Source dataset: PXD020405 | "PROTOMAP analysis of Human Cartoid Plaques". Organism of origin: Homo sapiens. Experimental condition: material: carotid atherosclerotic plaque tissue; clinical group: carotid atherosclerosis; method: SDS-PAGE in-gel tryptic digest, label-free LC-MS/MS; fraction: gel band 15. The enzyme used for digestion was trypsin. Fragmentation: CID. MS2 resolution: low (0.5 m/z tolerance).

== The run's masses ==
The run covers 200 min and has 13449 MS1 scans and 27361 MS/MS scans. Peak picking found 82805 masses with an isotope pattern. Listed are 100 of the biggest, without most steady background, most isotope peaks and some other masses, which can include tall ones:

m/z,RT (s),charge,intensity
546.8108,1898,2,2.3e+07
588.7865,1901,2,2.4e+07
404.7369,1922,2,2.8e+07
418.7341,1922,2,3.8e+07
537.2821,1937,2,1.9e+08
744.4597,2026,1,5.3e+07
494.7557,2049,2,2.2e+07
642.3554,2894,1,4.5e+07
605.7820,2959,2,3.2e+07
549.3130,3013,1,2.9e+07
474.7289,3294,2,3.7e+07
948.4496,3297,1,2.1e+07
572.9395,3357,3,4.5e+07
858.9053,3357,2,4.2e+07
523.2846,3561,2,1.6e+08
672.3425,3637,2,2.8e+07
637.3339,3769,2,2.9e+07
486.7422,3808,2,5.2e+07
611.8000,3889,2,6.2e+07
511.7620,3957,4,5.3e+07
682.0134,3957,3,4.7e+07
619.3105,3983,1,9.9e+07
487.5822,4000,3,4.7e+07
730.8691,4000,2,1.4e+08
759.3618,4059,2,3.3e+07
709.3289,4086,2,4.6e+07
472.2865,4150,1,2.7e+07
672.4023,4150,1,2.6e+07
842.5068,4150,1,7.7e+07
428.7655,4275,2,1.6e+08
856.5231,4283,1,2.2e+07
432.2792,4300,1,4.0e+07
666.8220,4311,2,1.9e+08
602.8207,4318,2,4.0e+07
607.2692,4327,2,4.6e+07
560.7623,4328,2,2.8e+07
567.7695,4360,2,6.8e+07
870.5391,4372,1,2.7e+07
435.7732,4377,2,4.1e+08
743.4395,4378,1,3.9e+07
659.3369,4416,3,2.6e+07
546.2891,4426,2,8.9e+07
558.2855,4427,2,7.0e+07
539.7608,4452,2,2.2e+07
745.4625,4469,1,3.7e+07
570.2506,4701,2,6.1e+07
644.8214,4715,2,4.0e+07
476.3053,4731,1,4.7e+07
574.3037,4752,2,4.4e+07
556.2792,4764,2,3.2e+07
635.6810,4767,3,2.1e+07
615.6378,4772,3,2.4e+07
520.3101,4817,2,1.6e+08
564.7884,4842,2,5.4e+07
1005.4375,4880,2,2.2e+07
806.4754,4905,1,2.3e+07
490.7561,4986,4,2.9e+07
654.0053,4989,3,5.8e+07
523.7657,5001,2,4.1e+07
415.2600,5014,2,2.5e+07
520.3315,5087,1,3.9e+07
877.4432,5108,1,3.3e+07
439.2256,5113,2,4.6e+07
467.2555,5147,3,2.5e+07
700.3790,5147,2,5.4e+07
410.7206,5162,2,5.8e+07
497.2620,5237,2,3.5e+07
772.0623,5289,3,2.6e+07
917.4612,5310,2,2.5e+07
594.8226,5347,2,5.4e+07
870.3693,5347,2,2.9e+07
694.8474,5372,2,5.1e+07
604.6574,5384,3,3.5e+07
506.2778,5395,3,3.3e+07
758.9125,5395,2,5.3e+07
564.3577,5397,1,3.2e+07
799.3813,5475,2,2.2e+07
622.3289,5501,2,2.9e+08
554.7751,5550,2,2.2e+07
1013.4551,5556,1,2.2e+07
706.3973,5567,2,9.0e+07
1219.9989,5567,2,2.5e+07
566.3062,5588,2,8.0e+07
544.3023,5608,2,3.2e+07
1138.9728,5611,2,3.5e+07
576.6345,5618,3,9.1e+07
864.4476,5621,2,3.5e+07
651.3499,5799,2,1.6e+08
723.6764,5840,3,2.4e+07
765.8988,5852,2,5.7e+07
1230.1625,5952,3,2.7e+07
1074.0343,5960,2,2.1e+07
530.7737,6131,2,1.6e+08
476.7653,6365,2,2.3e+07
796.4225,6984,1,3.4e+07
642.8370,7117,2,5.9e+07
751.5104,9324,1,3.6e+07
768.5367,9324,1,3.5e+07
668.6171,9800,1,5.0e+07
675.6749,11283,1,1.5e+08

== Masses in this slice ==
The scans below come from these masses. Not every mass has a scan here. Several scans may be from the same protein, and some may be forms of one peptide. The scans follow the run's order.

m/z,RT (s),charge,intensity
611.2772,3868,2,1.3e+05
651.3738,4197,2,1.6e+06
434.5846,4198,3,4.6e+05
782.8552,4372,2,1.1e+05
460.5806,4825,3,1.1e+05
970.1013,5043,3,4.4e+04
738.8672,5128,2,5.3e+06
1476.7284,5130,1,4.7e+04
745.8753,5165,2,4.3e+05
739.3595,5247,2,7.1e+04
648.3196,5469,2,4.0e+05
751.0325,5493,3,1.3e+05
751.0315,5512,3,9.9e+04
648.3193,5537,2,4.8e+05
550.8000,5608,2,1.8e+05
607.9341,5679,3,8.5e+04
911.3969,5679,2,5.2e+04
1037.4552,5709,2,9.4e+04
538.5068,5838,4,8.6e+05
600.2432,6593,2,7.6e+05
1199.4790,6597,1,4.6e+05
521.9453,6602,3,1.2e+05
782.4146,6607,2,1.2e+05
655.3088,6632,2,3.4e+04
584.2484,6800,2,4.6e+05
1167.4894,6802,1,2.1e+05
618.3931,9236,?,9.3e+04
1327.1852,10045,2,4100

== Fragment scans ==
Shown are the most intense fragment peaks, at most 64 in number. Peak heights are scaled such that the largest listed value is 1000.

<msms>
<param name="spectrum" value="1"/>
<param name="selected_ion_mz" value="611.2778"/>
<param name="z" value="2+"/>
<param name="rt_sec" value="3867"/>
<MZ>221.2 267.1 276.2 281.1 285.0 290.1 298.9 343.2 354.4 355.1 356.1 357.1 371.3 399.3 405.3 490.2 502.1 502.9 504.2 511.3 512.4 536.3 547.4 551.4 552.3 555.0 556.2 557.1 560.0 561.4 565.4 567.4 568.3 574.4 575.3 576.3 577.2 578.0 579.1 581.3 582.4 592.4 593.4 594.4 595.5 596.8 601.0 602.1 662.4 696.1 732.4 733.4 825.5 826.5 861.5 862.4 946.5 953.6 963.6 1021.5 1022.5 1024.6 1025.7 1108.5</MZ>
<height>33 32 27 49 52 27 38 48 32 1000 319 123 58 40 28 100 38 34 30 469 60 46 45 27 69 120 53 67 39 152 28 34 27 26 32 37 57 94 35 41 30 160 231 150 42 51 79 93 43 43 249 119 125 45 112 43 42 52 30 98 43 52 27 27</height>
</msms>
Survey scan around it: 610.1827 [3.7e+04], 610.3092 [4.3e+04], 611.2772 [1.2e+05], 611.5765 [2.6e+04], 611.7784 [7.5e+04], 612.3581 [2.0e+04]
Fragment ions: y2 (276.2), b3-H2O (343.2), y3 (405.3), b4 (490.2), y8 2+ (511.3), y4 (536.3), y9 2+ (555.0), precursor-H2O 2+ (602.1), y6 (732.4), y6 13C (733.4), y7 (861.5), y7 13C (862.4), b8 (946.5), y8 (1021.5), y8 13C (1022.5), y9 (1108.5)
Likeliest peptide: LSC[+57.0215]EPVMEEK (0.99)

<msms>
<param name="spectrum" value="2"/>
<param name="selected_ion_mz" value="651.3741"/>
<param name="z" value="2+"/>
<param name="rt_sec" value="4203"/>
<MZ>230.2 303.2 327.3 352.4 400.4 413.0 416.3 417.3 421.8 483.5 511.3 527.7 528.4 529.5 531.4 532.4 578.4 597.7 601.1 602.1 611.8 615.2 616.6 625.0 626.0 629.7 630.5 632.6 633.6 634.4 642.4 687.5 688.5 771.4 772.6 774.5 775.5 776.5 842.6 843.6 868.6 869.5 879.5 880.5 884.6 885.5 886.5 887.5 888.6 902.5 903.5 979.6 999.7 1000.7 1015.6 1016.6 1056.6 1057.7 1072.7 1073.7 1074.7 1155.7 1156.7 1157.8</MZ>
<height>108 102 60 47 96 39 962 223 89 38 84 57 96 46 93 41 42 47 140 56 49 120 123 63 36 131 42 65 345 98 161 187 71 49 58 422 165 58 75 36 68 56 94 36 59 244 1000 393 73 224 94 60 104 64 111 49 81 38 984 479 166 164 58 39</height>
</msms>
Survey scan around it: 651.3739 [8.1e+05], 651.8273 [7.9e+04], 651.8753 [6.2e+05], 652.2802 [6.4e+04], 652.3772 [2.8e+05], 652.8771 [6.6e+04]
Fragment ions: b2 (230.2), y3 (303.2), b4 (400.4), y4 (416.3), y4 13C (417.3), b5-NH3 (511.3), b5 (528.4), b5 13C (529.5), y5 (531.4), y5 13C (532.4), y12 2+ (601.1), precursor-H2O 2+ (642.4), y7 (687.5), y7 13C (688.5), b8 (771.4), y8 (774.5), y8 13C (775.5), b9-H2O (868.6), y9-H2O (884.6), y9-NH3 (885.5), b9 (886.5), b9 13C (887.5), y9 (902.5), y9 13C (903.5), b10 (999.7), b10 13C (1000.7), y10 (1015.6), y10 13C (1016.6), b11 (1056.6), b11 13C (1057.7), y11 (1072.7), y11 13C (1073.7), b12 (1155.7), b12 13C (1156.7)
Likeliest peptide: TKGLQSGVDIGVK (0.99)

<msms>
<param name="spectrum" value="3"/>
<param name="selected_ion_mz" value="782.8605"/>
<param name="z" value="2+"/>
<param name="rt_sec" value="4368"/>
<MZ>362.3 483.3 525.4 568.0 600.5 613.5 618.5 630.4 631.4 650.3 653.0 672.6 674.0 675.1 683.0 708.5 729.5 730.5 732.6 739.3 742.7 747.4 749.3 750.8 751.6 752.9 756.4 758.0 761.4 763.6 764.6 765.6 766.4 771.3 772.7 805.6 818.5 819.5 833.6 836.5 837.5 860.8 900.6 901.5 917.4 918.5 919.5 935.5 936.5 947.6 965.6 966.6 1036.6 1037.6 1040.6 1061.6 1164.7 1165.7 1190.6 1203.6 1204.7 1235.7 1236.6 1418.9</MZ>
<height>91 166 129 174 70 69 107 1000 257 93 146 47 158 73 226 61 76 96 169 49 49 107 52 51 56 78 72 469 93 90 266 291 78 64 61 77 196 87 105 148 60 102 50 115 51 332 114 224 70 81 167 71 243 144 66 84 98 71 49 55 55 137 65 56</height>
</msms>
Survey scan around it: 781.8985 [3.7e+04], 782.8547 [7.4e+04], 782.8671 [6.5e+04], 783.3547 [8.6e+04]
Fragment ions: b5-H2O (600.5), y6-NH3 (613.5), b5 (618.5), y6 (630.4), y6 13C (631.4), y12 2+ (653.0), b6-H2O (729.5), b6-NH3 (730.5), b6 (747.4), y7 (761.4), y8 (818.5), y8 13C (819.5), b8-H2O (917.4), b8-NH3 (918.5), b8-NH3 13C (919.5), b8 (935.5), b8 13C (936.5), y9 (947.6), y10 (1061.6), y11 (1190.6)
Likeliest peptide: LFNENEGMPSNQGK (0.90)

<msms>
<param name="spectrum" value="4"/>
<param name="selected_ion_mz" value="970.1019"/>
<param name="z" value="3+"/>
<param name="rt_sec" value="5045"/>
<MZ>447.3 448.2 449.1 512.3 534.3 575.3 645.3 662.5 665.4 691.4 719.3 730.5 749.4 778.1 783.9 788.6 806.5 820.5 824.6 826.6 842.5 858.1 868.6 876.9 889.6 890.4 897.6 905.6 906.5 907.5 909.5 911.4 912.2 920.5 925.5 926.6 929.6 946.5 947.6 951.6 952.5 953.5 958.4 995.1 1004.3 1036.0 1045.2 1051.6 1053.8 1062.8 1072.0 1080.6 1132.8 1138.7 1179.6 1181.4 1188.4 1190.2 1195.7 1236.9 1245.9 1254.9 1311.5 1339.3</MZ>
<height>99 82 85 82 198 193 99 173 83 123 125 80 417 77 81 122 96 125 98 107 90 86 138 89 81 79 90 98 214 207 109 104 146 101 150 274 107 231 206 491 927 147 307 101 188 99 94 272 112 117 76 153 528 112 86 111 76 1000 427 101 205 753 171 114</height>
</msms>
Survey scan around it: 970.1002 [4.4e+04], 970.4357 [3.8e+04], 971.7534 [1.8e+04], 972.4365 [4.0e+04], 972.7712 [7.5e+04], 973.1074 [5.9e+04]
Fragment ions: y4 (447.3), b5-H2O (512.3), y5 (534.3), y6 (662.5), y14 2+ (691.4), y22-H2O 3+ (730.5), y7 (749.4), y8 (820.5), y9 (907.5), b18-H2O 2+ (920.5), b18 2+ (929.6), y10-H2O (946.5), y20 2+ (1004.3), b21-H2O 2+ (1036.0), y11 (1051.6), y21 2+ (1053.8), b22 2+ (1080.6), y23 2+ (1132.8), y12 (1138.7), b24 2+ (1188.4), y24 2+ (1190.2), y13 (1195.7), y25 2+ (1254.9), b27 2+ (1339.3)
Likeliest peptide: SSLLEN[+0.9840]GTVHQGDTSWGSSGSASQSSQGR (0.75) or SSLLENGTVHQ[+0.9840]GDTSWGSSGSASQSSQGR (0.10) or anything else (0.15)

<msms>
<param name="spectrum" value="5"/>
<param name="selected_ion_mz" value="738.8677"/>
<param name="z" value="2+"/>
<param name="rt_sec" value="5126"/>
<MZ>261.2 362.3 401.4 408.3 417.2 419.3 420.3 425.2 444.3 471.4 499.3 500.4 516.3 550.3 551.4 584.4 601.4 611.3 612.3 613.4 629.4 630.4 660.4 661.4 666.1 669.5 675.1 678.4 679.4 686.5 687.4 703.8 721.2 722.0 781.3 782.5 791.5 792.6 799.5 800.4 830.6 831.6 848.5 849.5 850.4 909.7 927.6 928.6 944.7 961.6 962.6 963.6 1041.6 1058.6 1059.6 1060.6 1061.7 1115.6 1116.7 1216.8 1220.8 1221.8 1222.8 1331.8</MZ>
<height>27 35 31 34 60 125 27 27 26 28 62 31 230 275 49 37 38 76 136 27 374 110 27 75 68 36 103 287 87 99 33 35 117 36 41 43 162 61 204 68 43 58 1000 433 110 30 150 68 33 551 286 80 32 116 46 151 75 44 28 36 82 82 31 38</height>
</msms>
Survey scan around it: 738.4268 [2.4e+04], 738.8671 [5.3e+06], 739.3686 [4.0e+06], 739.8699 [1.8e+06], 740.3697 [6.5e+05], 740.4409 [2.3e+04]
Fragment ions: y2 (261.2), y3 (362.3), b4 (417.2), y4 (419.3), y4 13C (420.3), b5-NH3 (499.3), b5 (516.3), y5 (550.3), y5 13C (551.4), a6 (601.4), b6-H2O (611.3), b6-NH3 (612.3), b6-NH3 13C (613.4), b6 (629.4), b6 13C (630.4), y6-H2O (660.4), y6-NH3 (661.4), b7-NH3 (669.5), y12 2+ (675.1), y6 (678.4), y6 13C (679.4), b7 (686.5), b7 13C (687.4), b8-NH3 (782.5), y7 (791.5), y7 13C (792.6), b8 (799.5), b8 13C (800.4), y8-H2O (830.6), y8 (848.5), y8 13C (849.5), b9 (927.6), b9 13C (928.6), y9 (961.6), y9 13C (962.6), b10-NH3 (1041.6), b10 (1058.6), b10 13C (1059.6), y10 (1060.6), y10 13C (1061.7), b11 (1115.6), b11 13C (1116.7), b12 (1216.8), y11 (1220.8), y12-NH3 (1331.8)
Likeliest peptide: AGQC[+57.0215]VIGLQMGTNK (0.99)

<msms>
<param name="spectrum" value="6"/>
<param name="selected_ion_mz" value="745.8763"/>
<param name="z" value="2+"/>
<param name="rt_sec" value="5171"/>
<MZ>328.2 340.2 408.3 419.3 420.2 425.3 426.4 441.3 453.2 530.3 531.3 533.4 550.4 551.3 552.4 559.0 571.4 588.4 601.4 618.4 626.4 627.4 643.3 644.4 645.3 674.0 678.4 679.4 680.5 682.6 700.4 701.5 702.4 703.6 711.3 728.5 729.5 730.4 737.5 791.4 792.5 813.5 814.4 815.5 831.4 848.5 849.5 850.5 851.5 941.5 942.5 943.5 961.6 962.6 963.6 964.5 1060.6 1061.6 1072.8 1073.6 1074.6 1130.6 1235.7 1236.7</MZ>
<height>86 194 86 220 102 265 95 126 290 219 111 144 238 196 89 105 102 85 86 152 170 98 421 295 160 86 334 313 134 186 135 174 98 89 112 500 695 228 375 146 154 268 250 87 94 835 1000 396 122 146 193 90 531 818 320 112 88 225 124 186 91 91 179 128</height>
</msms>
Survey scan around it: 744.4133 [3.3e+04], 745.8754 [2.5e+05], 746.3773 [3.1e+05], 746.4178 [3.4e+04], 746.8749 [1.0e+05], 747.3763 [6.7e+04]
Against scan 5, the neutral mass is about 14.02 Da heavier. Recurring here: scan 5's y4, y5, y6, y7, y8, y9 and y10. Moved by the same mass: that scan's b5 to 530.3, b6 to 643.3, b7 to 700.4, b8 to 813.5, b9 to 941.5.
Fragment ions: y4 (419.3), b5 (530.3), y5 (550.4), b6-NH3 (626.4), b6 (643.3), y6 (678.4), b7 (700.4), y7 (791.4), b8 (813.5), y8-NH3 (831.4), y8 (848.5), b9 (941.5), y9 (961.6), y10 (1060.6)
Likeliest peptide: AGQC[+71.0371]VIGLQMGTNK (0.55) or anything else (0.45)

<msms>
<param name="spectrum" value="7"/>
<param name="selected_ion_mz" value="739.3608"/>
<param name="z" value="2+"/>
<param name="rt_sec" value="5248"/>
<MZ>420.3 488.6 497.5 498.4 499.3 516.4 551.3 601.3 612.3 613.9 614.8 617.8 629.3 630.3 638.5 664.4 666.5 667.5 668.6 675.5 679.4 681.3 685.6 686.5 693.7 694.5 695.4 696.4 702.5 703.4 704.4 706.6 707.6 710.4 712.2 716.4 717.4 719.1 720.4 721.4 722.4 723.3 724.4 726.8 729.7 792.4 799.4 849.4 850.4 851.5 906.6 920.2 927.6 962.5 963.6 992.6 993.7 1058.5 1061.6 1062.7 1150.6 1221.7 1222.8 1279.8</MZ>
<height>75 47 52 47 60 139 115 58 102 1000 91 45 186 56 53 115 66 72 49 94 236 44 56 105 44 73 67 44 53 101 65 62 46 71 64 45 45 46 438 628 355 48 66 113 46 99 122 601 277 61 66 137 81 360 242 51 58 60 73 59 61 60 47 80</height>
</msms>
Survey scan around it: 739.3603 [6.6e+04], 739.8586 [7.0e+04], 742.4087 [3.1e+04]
Against scan 5, the neutral mass is about 0.99 Da heavier. Recurring here: that scan's b5, b6, b7, b8, b9, b10 and y12 2+.
Fragment ions: y4 (420.3), b5-NH3 (499.3), b5 (516.4), y5 (551.3), a6 (601.3), b6-NH3 (612.3), b6 (629.3), b6 13C (630.3), y12 2+ (675.5), y6 (679.4), b7 (686.5), y7 (792.4), b8 (799.4), y8 (849.4), y8 13C (850.4), b9 (927.6), y9 (962.5), y9 13C (963.6), b10 (1058.5), y10 (1061.6), y10 13C (1062.7), y11 (1221.7), y11 13C (1222.8)
Likeliest peptide: AGQC[+57.0215]VIGLQMGTN[+0.9840]K (0.95)

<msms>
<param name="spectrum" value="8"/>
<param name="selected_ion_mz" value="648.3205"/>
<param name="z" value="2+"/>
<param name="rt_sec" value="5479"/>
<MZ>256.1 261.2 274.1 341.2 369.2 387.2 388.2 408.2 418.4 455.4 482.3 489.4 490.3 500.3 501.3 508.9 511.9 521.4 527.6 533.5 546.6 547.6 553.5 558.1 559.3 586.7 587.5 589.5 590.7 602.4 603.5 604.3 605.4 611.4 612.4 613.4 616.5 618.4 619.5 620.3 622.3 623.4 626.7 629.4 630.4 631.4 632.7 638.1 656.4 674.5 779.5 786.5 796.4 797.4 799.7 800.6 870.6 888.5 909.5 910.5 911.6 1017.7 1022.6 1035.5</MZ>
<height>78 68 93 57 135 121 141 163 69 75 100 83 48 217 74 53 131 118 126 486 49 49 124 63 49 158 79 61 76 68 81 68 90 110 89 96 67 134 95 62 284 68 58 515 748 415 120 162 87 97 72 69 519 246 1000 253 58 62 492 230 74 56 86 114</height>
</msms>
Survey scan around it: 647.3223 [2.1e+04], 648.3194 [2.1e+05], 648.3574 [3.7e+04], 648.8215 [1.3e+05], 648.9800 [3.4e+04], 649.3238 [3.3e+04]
Fragment ions: b3-H2O (256.1), y2 (261.2), b3 (274.1), b4-H2O (369.2), b4 (387.2), y3 (408.2), y7 2+ (455.4), b5-H2O (482.3), b5 (500.3), b5 13C (501.3), y8 2+ (511.9), y4 (521.4), y9-H2O 2+ (553.5), y5 (622.3), y5 13C (623.4), b6-H2O (656.4), b6 (674.5), y6-NH3 (779.5), y6 (796.4), y6 13C (797.4), b8-H2O (870.6), b8 (888.5), y7 (909.5), y7 13C (910.5), y8 (1022.6), b9 (1035.5)
Likeliest peptide: DGTILC[+71.0371]TLM[+15.9949]NK (0.90)

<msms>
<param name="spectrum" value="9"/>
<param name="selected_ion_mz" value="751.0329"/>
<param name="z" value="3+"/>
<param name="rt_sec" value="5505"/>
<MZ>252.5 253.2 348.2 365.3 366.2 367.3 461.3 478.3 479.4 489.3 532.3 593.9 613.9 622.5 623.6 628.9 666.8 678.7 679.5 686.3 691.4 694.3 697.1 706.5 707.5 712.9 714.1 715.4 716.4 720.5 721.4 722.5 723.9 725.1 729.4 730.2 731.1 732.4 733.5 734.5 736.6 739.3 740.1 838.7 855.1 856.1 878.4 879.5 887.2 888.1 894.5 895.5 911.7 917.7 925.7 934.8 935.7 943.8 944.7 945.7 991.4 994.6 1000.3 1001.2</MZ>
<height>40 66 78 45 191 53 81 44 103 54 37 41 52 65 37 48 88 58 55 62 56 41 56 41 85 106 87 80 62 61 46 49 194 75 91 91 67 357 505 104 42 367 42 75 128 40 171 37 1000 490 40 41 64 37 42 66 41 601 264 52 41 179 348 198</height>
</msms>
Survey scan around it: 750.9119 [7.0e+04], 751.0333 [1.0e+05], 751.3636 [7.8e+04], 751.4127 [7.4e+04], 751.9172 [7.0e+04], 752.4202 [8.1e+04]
Fragment ions: b2 (253.2), b3 (366.2), b3 13C (367.3), b4-H2O (461.3), b4 (479.4), y12 2+ (666.8), y6 (694.3), y19 3+ (712.9), y16 2+ (887.2), y8 (894.5), y17 2+ (943.8), y18 2+ (1000.3)
Likeliest peptide: N[+0.9840]HILPPMDHSTISLQM[+15.9949]GTNK (0.45) or N[+0.9840]HILPPM[+15.9949]DHSTISLQMGTNK (0.30) or NHILPPMDHSTISLQM[+15.9949]GTN[+0.9840]K (0.10) or anything else (0.15)

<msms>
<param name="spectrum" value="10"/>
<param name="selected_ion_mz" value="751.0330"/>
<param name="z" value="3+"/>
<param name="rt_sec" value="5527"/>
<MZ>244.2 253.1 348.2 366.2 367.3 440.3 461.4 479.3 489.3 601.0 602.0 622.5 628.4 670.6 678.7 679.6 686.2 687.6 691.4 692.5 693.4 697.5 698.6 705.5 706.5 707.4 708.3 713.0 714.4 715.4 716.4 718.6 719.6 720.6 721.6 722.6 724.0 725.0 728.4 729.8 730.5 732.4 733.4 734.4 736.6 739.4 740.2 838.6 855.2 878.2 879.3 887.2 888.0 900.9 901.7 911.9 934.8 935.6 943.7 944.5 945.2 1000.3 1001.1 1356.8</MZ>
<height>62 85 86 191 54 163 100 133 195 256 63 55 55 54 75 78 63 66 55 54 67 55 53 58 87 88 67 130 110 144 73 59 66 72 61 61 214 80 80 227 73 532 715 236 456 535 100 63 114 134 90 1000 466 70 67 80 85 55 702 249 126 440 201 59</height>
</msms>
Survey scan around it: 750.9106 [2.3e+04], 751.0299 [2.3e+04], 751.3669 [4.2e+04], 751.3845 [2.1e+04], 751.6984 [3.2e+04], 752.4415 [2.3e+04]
Fragment ions: y2-NH3 (244.2), b2 (253.1), b3 (366.2), b3 13C (367.3), b4-H2O (461.4), b4 (479.3), b12 2+ (679.6), y19 3+ (713.0), y13-H2O 2+ (715.4), y15 2+ (838.6), y16 2+ (887.2), y17 2+ (943.7), y18 2+ (1000.3)
Likeliest peptide: N[+0.9840]HILPPMDHSTISLQM[+15.9949]GTNK (0.85) or anything else (0.15)

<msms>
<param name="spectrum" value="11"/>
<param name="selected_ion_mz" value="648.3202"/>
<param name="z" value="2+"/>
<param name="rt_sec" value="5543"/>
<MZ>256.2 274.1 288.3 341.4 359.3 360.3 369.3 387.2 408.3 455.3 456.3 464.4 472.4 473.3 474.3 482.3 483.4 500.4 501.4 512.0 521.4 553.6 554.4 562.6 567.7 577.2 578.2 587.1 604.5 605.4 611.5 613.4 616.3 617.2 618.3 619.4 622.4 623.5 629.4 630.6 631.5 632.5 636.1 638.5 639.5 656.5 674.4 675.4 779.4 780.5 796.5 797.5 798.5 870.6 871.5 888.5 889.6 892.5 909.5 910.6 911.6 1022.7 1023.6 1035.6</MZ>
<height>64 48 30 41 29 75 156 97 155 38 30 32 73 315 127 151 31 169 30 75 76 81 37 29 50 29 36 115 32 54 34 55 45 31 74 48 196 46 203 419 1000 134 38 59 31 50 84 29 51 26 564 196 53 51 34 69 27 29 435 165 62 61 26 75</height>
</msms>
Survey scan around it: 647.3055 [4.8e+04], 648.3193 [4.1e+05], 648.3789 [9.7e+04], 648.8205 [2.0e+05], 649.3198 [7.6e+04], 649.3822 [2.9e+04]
The same precursor as scan 8. Shared peaks include scan 8's b9, y3, y4, y5, y6, y7, y7 2+ and y8.
Fragment ions: b3-H2O (256.2), b3 (274.1), a4 (359.3), b4-H2O (369.3), b4 (387.2), y3 (408.3), y7 2+ (455.3), b5-H2O (482.3), b5-H2O 13C (483.4), b5 (500.4), b5 13C (501.4), y4 (521.4), y9-H2O 2+ (553.6), y5-NH3 (605.4), y5 (622.4), y5 13C (623.5), b6-H2O (656.5), b6 (674.4), b6 13C (675.4), y6-NH3 (779.4), y6-NH3 13C (780.5), y6 (796.5), y6 13C (797.5), b8-H2O (870.6), b8-H2O 13C (871.5), b8 (888.5), b8 13C (889.6), y7-NH3 (892.5), y7 (909.5), y7 13C (910.6), y8 (1022.7), y8 13C (1023.6), b9 (1035.6)
Likeliest peptide: DGTILC[+71.0371]TLM[+15.9949]NK (0.90)

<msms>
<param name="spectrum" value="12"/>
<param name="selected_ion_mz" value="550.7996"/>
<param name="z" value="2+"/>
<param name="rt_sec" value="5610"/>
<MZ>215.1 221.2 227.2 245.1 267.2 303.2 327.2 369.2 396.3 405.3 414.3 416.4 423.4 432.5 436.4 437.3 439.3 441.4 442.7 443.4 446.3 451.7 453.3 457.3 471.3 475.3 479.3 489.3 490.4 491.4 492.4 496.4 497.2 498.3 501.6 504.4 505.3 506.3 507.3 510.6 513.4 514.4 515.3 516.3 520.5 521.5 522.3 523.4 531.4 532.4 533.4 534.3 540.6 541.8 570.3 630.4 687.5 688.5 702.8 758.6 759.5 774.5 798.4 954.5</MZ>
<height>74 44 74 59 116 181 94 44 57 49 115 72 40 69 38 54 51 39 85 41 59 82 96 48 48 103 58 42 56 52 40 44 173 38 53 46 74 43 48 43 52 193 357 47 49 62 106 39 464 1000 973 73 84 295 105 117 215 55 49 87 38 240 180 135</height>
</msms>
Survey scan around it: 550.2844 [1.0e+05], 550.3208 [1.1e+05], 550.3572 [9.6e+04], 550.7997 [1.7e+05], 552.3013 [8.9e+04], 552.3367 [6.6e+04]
Relative to scan 2, this peptide measures about 201.15 Da lighter. The peaks in common include that scan's y3, y4, y5, y7 and y8. Shifted by that mass: that scan's b5 to 327.2 (b3 here), b8 to 570.3 (b6 here), b10 to 798.4 (b8 here), b12 to 954.5 (b10 here).
Fragment ions: y3 (303.2), b3 (327.2), b4-H2O (396.3), b4 (414.3), y4 (416.4), b5-H2O (453.3), b5 (471.3), y5-H2O (513.4), y5-NH3 (514.4), y5 (531.4), precursor-H2O 2+ (541.8), b6 (570.3), y6 (630.4), y7 (687.5), y7 13C (688.5), y8 (774.5), b8 (798.4), b10 (954.5)
Likeliest peptide: [+27.9949]-GLQSGVDIGVK (0.85) or anything else (0.15)

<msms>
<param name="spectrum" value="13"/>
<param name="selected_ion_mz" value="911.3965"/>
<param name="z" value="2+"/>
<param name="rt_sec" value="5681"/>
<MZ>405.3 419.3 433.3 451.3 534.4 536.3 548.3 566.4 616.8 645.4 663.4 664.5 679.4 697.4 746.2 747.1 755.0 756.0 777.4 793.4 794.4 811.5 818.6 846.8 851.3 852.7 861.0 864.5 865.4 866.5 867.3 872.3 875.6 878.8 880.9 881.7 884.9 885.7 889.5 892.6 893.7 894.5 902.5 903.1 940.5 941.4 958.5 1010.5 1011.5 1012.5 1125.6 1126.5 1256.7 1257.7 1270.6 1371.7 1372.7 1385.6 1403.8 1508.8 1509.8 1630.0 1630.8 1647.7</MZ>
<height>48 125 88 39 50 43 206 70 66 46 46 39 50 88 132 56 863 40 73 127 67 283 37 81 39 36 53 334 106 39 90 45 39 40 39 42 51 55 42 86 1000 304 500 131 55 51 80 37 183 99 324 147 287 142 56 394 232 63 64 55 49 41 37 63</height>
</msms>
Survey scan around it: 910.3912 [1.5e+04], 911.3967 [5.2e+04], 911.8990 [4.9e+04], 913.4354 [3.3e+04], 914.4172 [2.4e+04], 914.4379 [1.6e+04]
Fragment ions: y3 (419.3), b4-H2O (433.3), b4 (451.3), y4 (534.4), b5-H2O (548.3), b5 (566.4), y5-H2O (645.4), y5 (663.4), b6-H2O (679.4), b6 (697.4), y12-H2O 2+ (746.2), y12 2+ (755.0), y6 (777.4), b7-H2O (793.4), b7 or y13 2+ (811.5), y14 2+ (846.8), y7 (864.5), y7 13C (865.4), precursor-H2O 2+ (902.5), b8-H2O (940.5), b8 (958.5), y8 (1011.5), y8 13C (1012.5), y9 (1125.6), y9 13C (1126.5), y10 (1256.7), y10 13C (1257.7), b11-H2O (1270.6), y11 (1371.7), y11 13C (1372.7), b12-H2O (1385.6), y12 (1508.8), y12 13C (1509.8), b14 (1647.7)
Likeliest peptide: EAIHDMNFSNEDMIR (0.99)

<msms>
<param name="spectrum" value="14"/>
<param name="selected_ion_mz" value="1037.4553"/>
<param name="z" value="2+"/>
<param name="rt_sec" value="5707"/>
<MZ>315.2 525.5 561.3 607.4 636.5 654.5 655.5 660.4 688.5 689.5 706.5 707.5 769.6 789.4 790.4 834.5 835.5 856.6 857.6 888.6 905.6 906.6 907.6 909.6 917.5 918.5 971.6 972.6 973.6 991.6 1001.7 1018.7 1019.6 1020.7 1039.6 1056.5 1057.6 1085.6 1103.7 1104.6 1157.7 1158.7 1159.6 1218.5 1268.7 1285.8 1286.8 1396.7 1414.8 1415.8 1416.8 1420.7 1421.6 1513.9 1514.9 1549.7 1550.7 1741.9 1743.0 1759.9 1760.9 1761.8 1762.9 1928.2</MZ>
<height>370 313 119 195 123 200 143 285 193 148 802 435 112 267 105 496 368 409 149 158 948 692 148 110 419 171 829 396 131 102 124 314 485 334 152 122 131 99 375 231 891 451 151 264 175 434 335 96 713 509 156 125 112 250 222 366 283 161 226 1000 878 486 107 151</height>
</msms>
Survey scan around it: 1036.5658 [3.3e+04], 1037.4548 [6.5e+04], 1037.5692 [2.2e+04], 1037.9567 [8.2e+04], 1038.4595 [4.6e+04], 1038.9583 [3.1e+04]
Fragment ions: -
Likeliest peptide: unknown

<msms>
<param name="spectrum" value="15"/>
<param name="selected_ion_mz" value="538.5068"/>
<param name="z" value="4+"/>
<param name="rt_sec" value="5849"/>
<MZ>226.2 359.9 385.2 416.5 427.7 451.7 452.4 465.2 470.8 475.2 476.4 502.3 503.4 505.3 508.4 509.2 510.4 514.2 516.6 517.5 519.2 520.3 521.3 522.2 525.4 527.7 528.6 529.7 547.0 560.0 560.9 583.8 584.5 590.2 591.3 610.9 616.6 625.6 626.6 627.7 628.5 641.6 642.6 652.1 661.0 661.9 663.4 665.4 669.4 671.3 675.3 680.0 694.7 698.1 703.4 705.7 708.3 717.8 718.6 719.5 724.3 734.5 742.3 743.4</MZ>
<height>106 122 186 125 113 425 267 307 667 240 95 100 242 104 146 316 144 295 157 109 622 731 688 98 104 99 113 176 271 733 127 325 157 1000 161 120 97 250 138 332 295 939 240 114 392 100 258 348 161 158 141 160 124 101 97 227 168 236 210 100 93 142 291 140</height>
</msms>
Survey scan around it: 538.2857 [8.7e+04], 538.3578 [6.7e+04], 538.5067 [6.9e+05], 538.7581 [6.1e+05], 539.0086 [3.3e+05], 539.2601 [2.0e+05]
Fragment ions: y15 3+ (641.6), y10 2+ (661.0)
Likeliest peptide: NDNLFNIESNDRWVQMR (0.90)

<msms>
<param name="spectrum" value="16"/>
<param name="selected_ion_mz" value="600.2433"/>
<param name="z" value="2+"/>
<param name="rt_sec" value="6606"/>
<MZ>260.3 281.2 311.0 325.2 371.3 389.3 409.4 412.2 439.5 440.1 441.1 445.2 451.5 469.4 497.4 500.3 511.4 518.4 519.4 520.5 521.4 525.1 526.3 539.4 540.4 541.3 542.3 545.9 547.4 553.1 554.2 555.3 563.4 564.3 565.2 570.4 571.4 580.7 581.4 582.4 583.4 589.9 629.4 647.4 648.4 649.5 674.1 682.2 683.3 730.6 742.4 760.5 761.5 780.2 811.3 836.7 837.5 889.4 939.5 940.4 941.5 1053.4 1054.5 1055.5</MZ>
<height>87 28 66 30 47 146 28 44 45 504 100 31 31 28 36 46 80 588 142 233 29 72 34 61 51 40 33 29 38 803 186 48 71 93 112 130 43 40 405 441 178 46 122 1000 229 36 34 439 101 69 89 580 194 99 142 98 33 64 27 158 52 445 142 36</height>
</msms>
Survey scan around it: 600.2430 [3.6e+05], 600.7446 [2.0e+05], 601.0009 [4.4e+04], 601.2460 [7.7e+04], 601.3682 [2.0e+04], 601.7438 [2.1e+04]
Fragment ions: y2 (260.3), y3-H2O (371.3), y3 (389.3), y4-H2O (500.3), y4 (518.4), y4 13C (519.4), b4 (553.1), b4 13C (554.2), y5-H2O (629.4), y5 (647.4), y5 13C (648.4), b5 (682.2), b5 13C (683.3), b6 (811.3), b7 (940.4), b7 13C (941.5), b8 (1053.4), b8 13C (1054.5)
Likeliest peptide: M[+15.9949]EEM[+15.9949]EEELK (0.99)

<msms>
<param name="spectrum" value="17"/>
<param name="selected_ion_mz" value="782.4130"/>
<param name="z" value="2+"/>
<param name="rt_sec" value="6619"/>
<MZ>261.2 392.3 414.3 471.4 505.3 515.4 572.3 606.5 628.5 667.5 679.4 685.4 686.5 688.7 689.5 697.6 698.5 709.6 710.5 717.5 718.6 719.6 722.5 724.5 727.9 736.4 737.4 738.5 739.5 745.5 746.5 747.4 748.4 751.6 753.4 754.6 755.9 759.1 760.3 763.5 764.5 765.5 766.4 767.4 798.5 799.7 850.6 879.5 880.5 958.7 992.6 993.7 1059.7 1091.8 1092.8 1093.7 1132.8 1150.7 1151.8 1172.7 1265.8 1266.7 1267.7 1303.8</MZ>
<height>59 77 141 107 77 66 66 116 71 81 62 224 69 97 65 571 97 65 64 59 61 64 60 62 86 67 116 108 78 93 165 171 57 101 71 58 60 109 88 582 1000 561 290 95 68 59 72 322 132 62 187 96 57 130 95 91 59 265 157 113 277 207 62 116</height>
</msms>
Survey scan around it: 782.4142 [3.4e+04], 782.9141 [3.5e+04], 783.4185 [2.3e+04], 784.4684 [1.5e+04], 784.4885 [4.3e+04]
Fragment ions: y2 (261.2), y3 (392.3), b4 (414.3), b5 (471.4), y4 (505.3), b6 (572.3), y5 (606.5), b7-H2O (667.5), b7 (685.4), b7 13C (686.5), y12-H2O 2+ (688.7), y12 2+ (697.6), y6 (766.4), y6 13C (767.4), b8 (798.5), y7 (879.5), y7 13C (880.5), b9 (958.7), y8 (992.6), y8 13C (993.7), b10 (1059.7), y9 (1093.7), y10 (1150.7), y10 13C (1151.8), b11 (1172.7), y11 (1265.8), y11 13C (1266.7), b12 (1303.8)
Likeliest peptide: GLKDGTILC[+57.0215]TLMNK (0.99)

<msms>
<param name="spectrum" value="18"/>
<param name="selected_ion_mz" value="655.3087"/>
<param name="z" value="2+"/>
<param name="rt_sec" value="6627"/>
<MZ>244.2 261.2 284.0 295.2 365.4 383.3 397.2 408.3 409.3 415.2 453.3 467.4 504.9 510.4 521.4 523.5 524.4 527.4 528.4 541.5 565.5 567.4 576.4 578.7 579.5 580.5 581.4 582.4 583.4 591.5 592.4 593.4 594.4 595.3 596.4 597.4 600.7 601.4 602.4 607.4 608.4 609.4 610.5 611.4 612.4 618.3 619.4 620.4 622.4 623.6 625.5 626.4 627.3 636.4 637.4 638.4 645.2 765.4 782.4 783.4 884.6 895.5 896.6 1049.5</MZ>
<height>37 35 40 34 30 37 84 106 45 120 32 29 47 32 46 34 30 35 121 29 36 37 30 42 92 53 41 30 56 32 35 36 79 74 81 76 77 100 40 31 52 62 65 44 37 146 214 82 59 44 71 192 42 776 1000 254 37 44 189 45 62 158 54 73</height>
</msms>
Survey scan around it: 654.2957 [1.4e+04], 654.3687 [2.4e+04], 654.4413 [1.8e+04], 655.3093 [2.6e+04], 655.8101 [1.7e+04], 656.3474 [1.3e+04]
Relative to scan 8, this peptide measures about 13.98 Da heavier. Recurring here: scan 8's y2, y3, y4 and y5. Moved by the same mass: scan 8's b9 to 1049.5.
Fragment ions: y2-NH3 (244.2), y2 (261.2), b4-H2O (397.2), y3 (408.3), b4 (415.2), b5-H2O (510.4), y4 (521.4), b5 (528.4), y5 (622.4), y6-NH3 (765.4), y6 (782.4), y6 13C (783.4), b8-H2O (884.6), y7 (895.5), y7 13C (896.6), b9 (1049.5)
Likeliest peptide: [+27.9949]-DGTILC[+57.0215]TLM[+15.9949]NK (0.80) or anything else (0.20)

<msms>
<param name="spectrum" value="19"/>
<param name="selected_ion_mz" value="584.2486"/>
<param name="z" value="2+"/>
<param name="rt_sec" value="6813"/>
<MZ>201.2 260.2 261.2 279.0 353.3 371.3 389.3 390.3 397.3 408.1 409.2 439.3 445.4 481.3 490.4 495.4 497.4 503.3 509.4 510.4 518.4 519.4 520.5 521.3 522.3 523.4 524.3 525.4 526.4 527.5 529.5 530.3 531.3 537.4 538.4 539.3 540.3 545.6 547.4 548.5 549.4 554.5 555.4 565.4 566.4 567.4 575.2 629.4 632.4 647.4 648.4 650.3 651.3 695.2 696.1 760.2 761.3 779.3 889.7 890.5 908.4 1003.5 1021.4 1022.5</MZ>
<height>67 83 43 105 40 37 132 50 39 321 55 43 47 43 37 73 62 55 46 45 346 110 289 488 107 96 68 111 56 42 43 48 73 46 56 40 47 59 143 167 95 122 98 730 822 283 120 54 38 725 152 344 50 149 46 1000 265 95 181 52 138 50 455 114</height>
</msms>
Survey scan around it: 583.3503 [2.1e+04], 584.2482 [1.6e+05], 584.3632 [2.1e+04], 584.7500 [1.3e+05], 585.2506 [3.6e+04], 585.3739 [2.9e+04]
Relative to scan 16, the neutral mass is about 31.99 Da lighter. Recurring here: that scan's y2, y3, y4 and y5. Moved by the same mass: that scan's b4 to 521.3, b5 to 650.3, b6 to 779.3, b7 to 908.4, b8 to 1021.4.
Fragment ions: y2 (260.2), y3-H2O (371.3), y3 (389.3), b4-H2O (503.3), y4 (518.4), y4 13C (519.4), b4 (521.3), b4 13C (522.3), precursor-H2O 2+ (575.2), y5-H2O (629.4), b5-H2O (632.4), y5 (647.4), y5 13C (648.4), b5 (650.3), b5 13C (651.3), b6 (779.3), b7 (908.4), b8-H2O (1003.5), b8 (1021.4), b8 13C (1022.5)
Likeliest peptide: MEEMEEELK (0.99)

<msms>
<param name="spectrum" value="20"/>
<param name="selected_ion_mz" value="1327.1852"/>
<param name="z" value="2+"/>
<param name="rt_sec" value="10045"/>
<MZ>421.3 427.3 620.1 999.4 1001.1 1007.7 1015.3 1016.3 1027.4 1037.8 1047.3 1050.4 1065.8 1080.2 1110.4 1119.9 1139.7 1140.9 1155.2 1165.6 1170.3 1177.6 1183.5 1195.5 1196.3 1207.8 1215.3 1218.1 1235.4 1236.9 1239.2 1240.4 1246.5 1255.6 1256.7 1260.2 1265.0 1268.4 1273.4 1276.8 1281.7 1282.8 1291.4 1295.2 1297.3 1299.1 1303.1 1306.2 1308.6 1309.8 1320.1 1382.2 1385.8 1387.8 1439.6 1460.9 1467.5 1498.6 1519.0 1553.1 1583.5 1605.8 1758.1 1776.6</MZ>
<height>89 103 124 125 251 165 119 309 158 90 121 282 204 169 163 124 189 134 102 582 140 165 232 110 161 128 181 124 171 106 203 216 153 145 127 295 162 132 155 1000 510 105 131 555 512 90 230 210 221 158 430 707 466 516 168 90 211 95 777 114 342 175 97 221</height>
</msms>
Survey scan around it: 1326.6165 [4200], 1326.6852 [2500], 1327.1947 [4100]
Fragment ions: -
Likeliest peptide: not identified

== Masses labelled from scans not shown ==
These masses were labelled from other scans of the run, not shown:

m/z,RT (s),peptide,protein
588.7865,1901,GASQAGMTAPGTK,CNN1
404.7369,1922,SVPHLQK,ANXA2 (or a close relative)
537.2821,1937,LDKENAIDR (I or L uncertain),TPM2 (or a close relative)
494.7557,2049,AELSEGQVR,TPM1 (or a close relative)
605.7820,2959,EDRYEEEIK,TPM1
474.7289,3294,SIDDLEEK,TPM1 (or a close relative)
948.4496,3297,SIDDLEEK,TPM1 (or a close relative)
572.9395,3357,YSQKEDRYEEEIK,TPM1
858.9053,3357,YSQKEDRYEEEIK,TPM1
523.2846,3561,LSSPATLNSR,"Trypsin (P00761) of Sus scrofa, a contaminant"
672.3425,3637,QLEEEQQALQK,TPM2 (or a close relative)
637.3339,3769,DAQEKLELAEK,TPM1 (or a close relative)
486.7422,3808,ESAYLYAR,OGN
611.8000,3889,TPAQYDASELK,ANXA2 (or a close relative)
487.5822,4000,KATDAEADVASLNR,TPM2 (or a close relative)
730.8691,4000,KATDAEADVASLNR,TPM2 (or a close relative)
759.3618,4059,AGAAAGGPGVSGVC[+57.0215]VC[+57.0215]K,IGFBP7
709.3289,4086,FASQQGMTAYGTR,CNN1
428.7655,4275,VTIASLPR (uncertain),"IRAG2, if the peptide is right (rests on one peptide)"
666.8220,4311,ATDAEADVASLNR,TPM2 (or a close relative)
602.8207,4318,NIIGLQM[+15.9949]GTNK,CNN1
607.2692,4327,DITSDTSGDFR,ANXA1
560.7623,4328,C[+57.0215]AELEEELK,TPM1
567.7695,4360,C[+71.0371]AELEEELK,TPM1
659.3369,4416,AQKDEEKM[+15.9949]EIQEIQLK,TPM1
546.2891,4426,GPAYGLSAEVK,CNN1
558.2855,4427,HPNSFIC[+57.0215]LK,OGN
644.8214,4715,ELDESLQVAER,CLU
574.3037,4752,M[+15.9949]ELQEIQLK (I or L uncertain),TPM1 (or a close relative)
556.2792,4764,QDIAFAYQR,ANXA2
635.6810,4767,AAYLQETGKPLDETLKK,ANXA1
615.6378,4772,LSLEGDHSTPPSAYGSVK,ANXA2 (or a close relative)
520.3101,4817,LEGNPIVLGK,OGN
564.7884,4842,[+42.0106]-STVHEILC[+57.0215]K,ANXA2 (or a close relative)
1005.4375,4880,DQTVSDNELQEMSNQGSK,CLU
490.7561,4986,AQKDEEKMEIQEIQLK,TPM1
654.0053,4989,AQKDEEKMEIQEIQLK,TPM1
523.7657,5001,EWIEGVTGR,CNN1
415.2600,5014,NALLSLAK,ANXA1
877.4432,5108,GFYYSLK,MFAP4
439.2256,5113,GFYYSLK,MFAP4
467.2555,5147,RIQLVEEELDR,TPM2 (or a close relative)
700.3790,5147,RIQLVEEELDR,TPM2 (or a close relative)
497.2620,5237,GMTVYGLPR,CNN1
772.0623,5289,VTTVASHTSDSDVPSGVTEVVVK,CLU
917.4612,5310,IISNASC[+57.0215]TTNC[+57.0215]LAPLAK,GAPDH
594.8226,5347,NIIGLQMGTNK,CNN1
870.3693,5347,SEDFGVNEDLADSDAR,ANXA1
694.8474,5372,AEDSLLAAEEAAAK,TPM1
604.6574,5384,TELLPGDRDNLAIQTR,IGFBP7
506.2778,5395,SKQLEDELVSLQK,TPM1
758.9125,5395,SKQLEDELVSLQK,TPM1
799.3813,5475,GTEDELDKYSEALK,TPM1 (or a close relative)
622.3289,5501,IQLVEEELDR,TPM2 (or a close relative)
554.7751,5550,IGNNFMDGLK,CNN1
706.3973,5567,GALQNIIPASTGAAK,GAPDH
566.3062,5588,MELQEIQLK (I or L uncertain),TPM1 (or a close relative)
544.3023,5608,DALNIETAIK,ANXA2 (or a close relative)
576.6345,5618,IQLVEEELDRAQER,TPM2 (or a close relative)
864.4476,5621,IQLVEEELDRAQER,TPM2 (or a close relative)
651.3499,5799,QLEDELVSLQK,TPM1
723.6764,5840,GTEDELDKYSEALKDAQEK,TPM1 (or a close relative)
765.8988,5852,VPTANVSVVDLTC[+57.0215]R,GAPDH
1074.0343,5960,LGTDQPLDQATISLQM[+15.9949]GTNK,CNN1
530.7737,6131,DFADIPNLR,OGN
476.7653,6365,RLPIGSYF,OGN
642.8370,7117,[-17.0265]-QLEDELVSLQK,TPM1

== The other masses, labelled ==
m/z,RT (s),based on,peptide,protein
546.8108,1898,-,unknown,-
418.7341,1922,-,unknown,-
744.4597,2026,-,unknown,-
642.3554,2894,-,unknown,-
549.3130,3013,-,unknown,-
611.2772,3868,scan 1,LSC[+57.0215]EPVMEEK,CDC42EP3
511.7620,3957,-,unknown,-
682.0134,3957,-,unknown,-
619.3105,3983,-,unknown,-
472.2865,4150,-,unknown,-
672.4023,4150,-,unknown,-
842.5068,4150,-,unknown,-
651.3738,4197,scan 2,TKGLQSGVDIGVK,CNN2
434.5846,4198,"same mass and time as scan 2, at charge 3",TKGLQSGVDIGVK,CNN2
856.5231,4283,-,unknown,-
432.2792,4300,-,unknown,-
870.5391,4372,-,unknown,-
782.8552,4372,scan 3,LFNENEGMPSNQGK,TCEAL2
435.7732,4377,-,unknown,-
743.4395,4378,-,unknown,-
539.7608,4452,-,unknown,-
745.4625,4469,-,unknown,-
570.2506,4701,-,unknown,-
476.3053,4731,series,"probably a PEG-type polymer or detergent, one of a series with steps of C2H4O",-
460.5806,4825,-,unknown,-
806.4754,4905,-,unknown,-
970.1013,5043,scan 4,SSLLEN[+0.9840]GTVHQGDTSWGSSGSASQSSQGR (site uncertain),CDC42EP3
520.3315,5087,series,"probably a PEG-type polymer or detergent, one of a series with steps of C2H4O",-
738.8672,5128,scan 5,AGQC[+57.0215]VIGLQMGTNK,CNN2
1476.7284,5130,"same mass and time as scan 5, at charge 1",AGQC[+57.0215]VIGLQMGTNK,CNN2
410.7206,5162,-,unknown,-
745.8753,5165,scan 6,AGQC[+71.0371]VIGLQMGTNK (uncertain),"CNN2, if the peptide is right"
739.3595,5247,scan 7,AGQC[+57.0215]VIGLQMGTN[+0.9840]K,CNN2
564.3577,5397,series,"probably a PEG-type polymer or detergent, one of a series with steps of C2H4O",-
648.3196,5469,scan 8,DGTILC[+71.0371]TLM[+15.9949]NK,CNN2
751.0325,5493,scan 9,N[+0.9840]HILPPMDHSTISLQM[+15.9949]GTNK (site uncertain),CNN2
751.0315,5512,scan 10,N[+0.9840]HILPPMDHSTISLQM[+15.9949]GTNK,CNN2
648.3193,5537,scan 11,DGTILC[+71.0371]TLM[+15.9949]NK,CNN2
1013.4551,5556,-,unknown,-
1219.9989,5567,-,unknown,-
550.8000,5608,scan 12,[+27.9949]-GLQSGVDIGVK,CNN2
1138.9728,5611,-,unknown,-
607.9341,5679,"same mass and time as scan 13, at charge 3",EAIHDMNFSNEDMIR,TCEAL2 (or a close relative)
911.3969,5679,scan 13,EAIHDMNFSNEDMIR,TCEAL2 (or a close relative)
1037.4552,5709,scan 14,unknown,-
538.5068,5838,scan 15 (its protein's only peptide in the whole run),NDNLFNIESNDRWVQMR,C1GALT1C1L (rests on one peptide)
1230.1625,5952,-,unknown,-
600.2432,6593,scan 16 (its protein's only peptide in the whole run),M[+15.9949]EEM[+15.9949]EEELK,TRIM9 (rests on one peptide)
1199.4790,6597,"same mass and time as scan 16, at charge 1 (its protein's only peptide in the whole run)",M[+15.9949]EEM[+15.9949]EEELK,TRIM9 (rests on one peptide)
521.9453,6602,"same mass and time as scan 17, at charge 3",GLKDGTILC[+57.0215]TLMNK,CNN2
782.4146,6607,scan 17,GLKDGTILC[+57.0215]TLMNK,CNN2
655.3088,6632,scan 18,[+27.9949]-DGTILC[+57.0215]TLM[+15.9949]NK (uncertain),"CNN2, if the peptide is right"
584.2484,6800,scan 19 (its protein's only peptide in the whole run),MEEMEEELK,TRIM9 (rests on one peptide)
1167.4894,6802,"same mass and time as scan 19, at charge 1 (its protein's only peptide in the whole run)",MEEMEEELK,TRIM9 (rests on one peptide)
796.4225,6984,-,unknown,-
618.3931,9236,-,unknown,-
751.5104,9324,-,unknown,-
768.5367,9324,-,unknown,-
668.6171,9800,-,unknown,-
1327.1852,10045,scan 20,unknown,-
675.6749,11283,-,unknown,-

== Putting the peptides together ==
- Scans 1 and 4: 2 peptides of Cdc42 effector protein 3 (CDC42EP3, Q9UKI2). These scans cover residues 143-152 and 157-185 of its 254 residues.
- Scans 2, 5, 7, 8, 9, 10, 11, 12 and 17: 6 peptides of Calponin-2 (CNN2, Q99439). These scans cover residues 53-66, 133-145, 161-174 and 195-214 of its 309 residues. Scans 6 and 18 may belong here too.
- Scans 3 and 13: 2 peptides of Transcription elongation factor A protein-like 2 (TCEAL2, Q9H3H9). These scans cover residues 4-17 and 155-169 of its 227 residues. 1 of the peptides could also come from a close relative.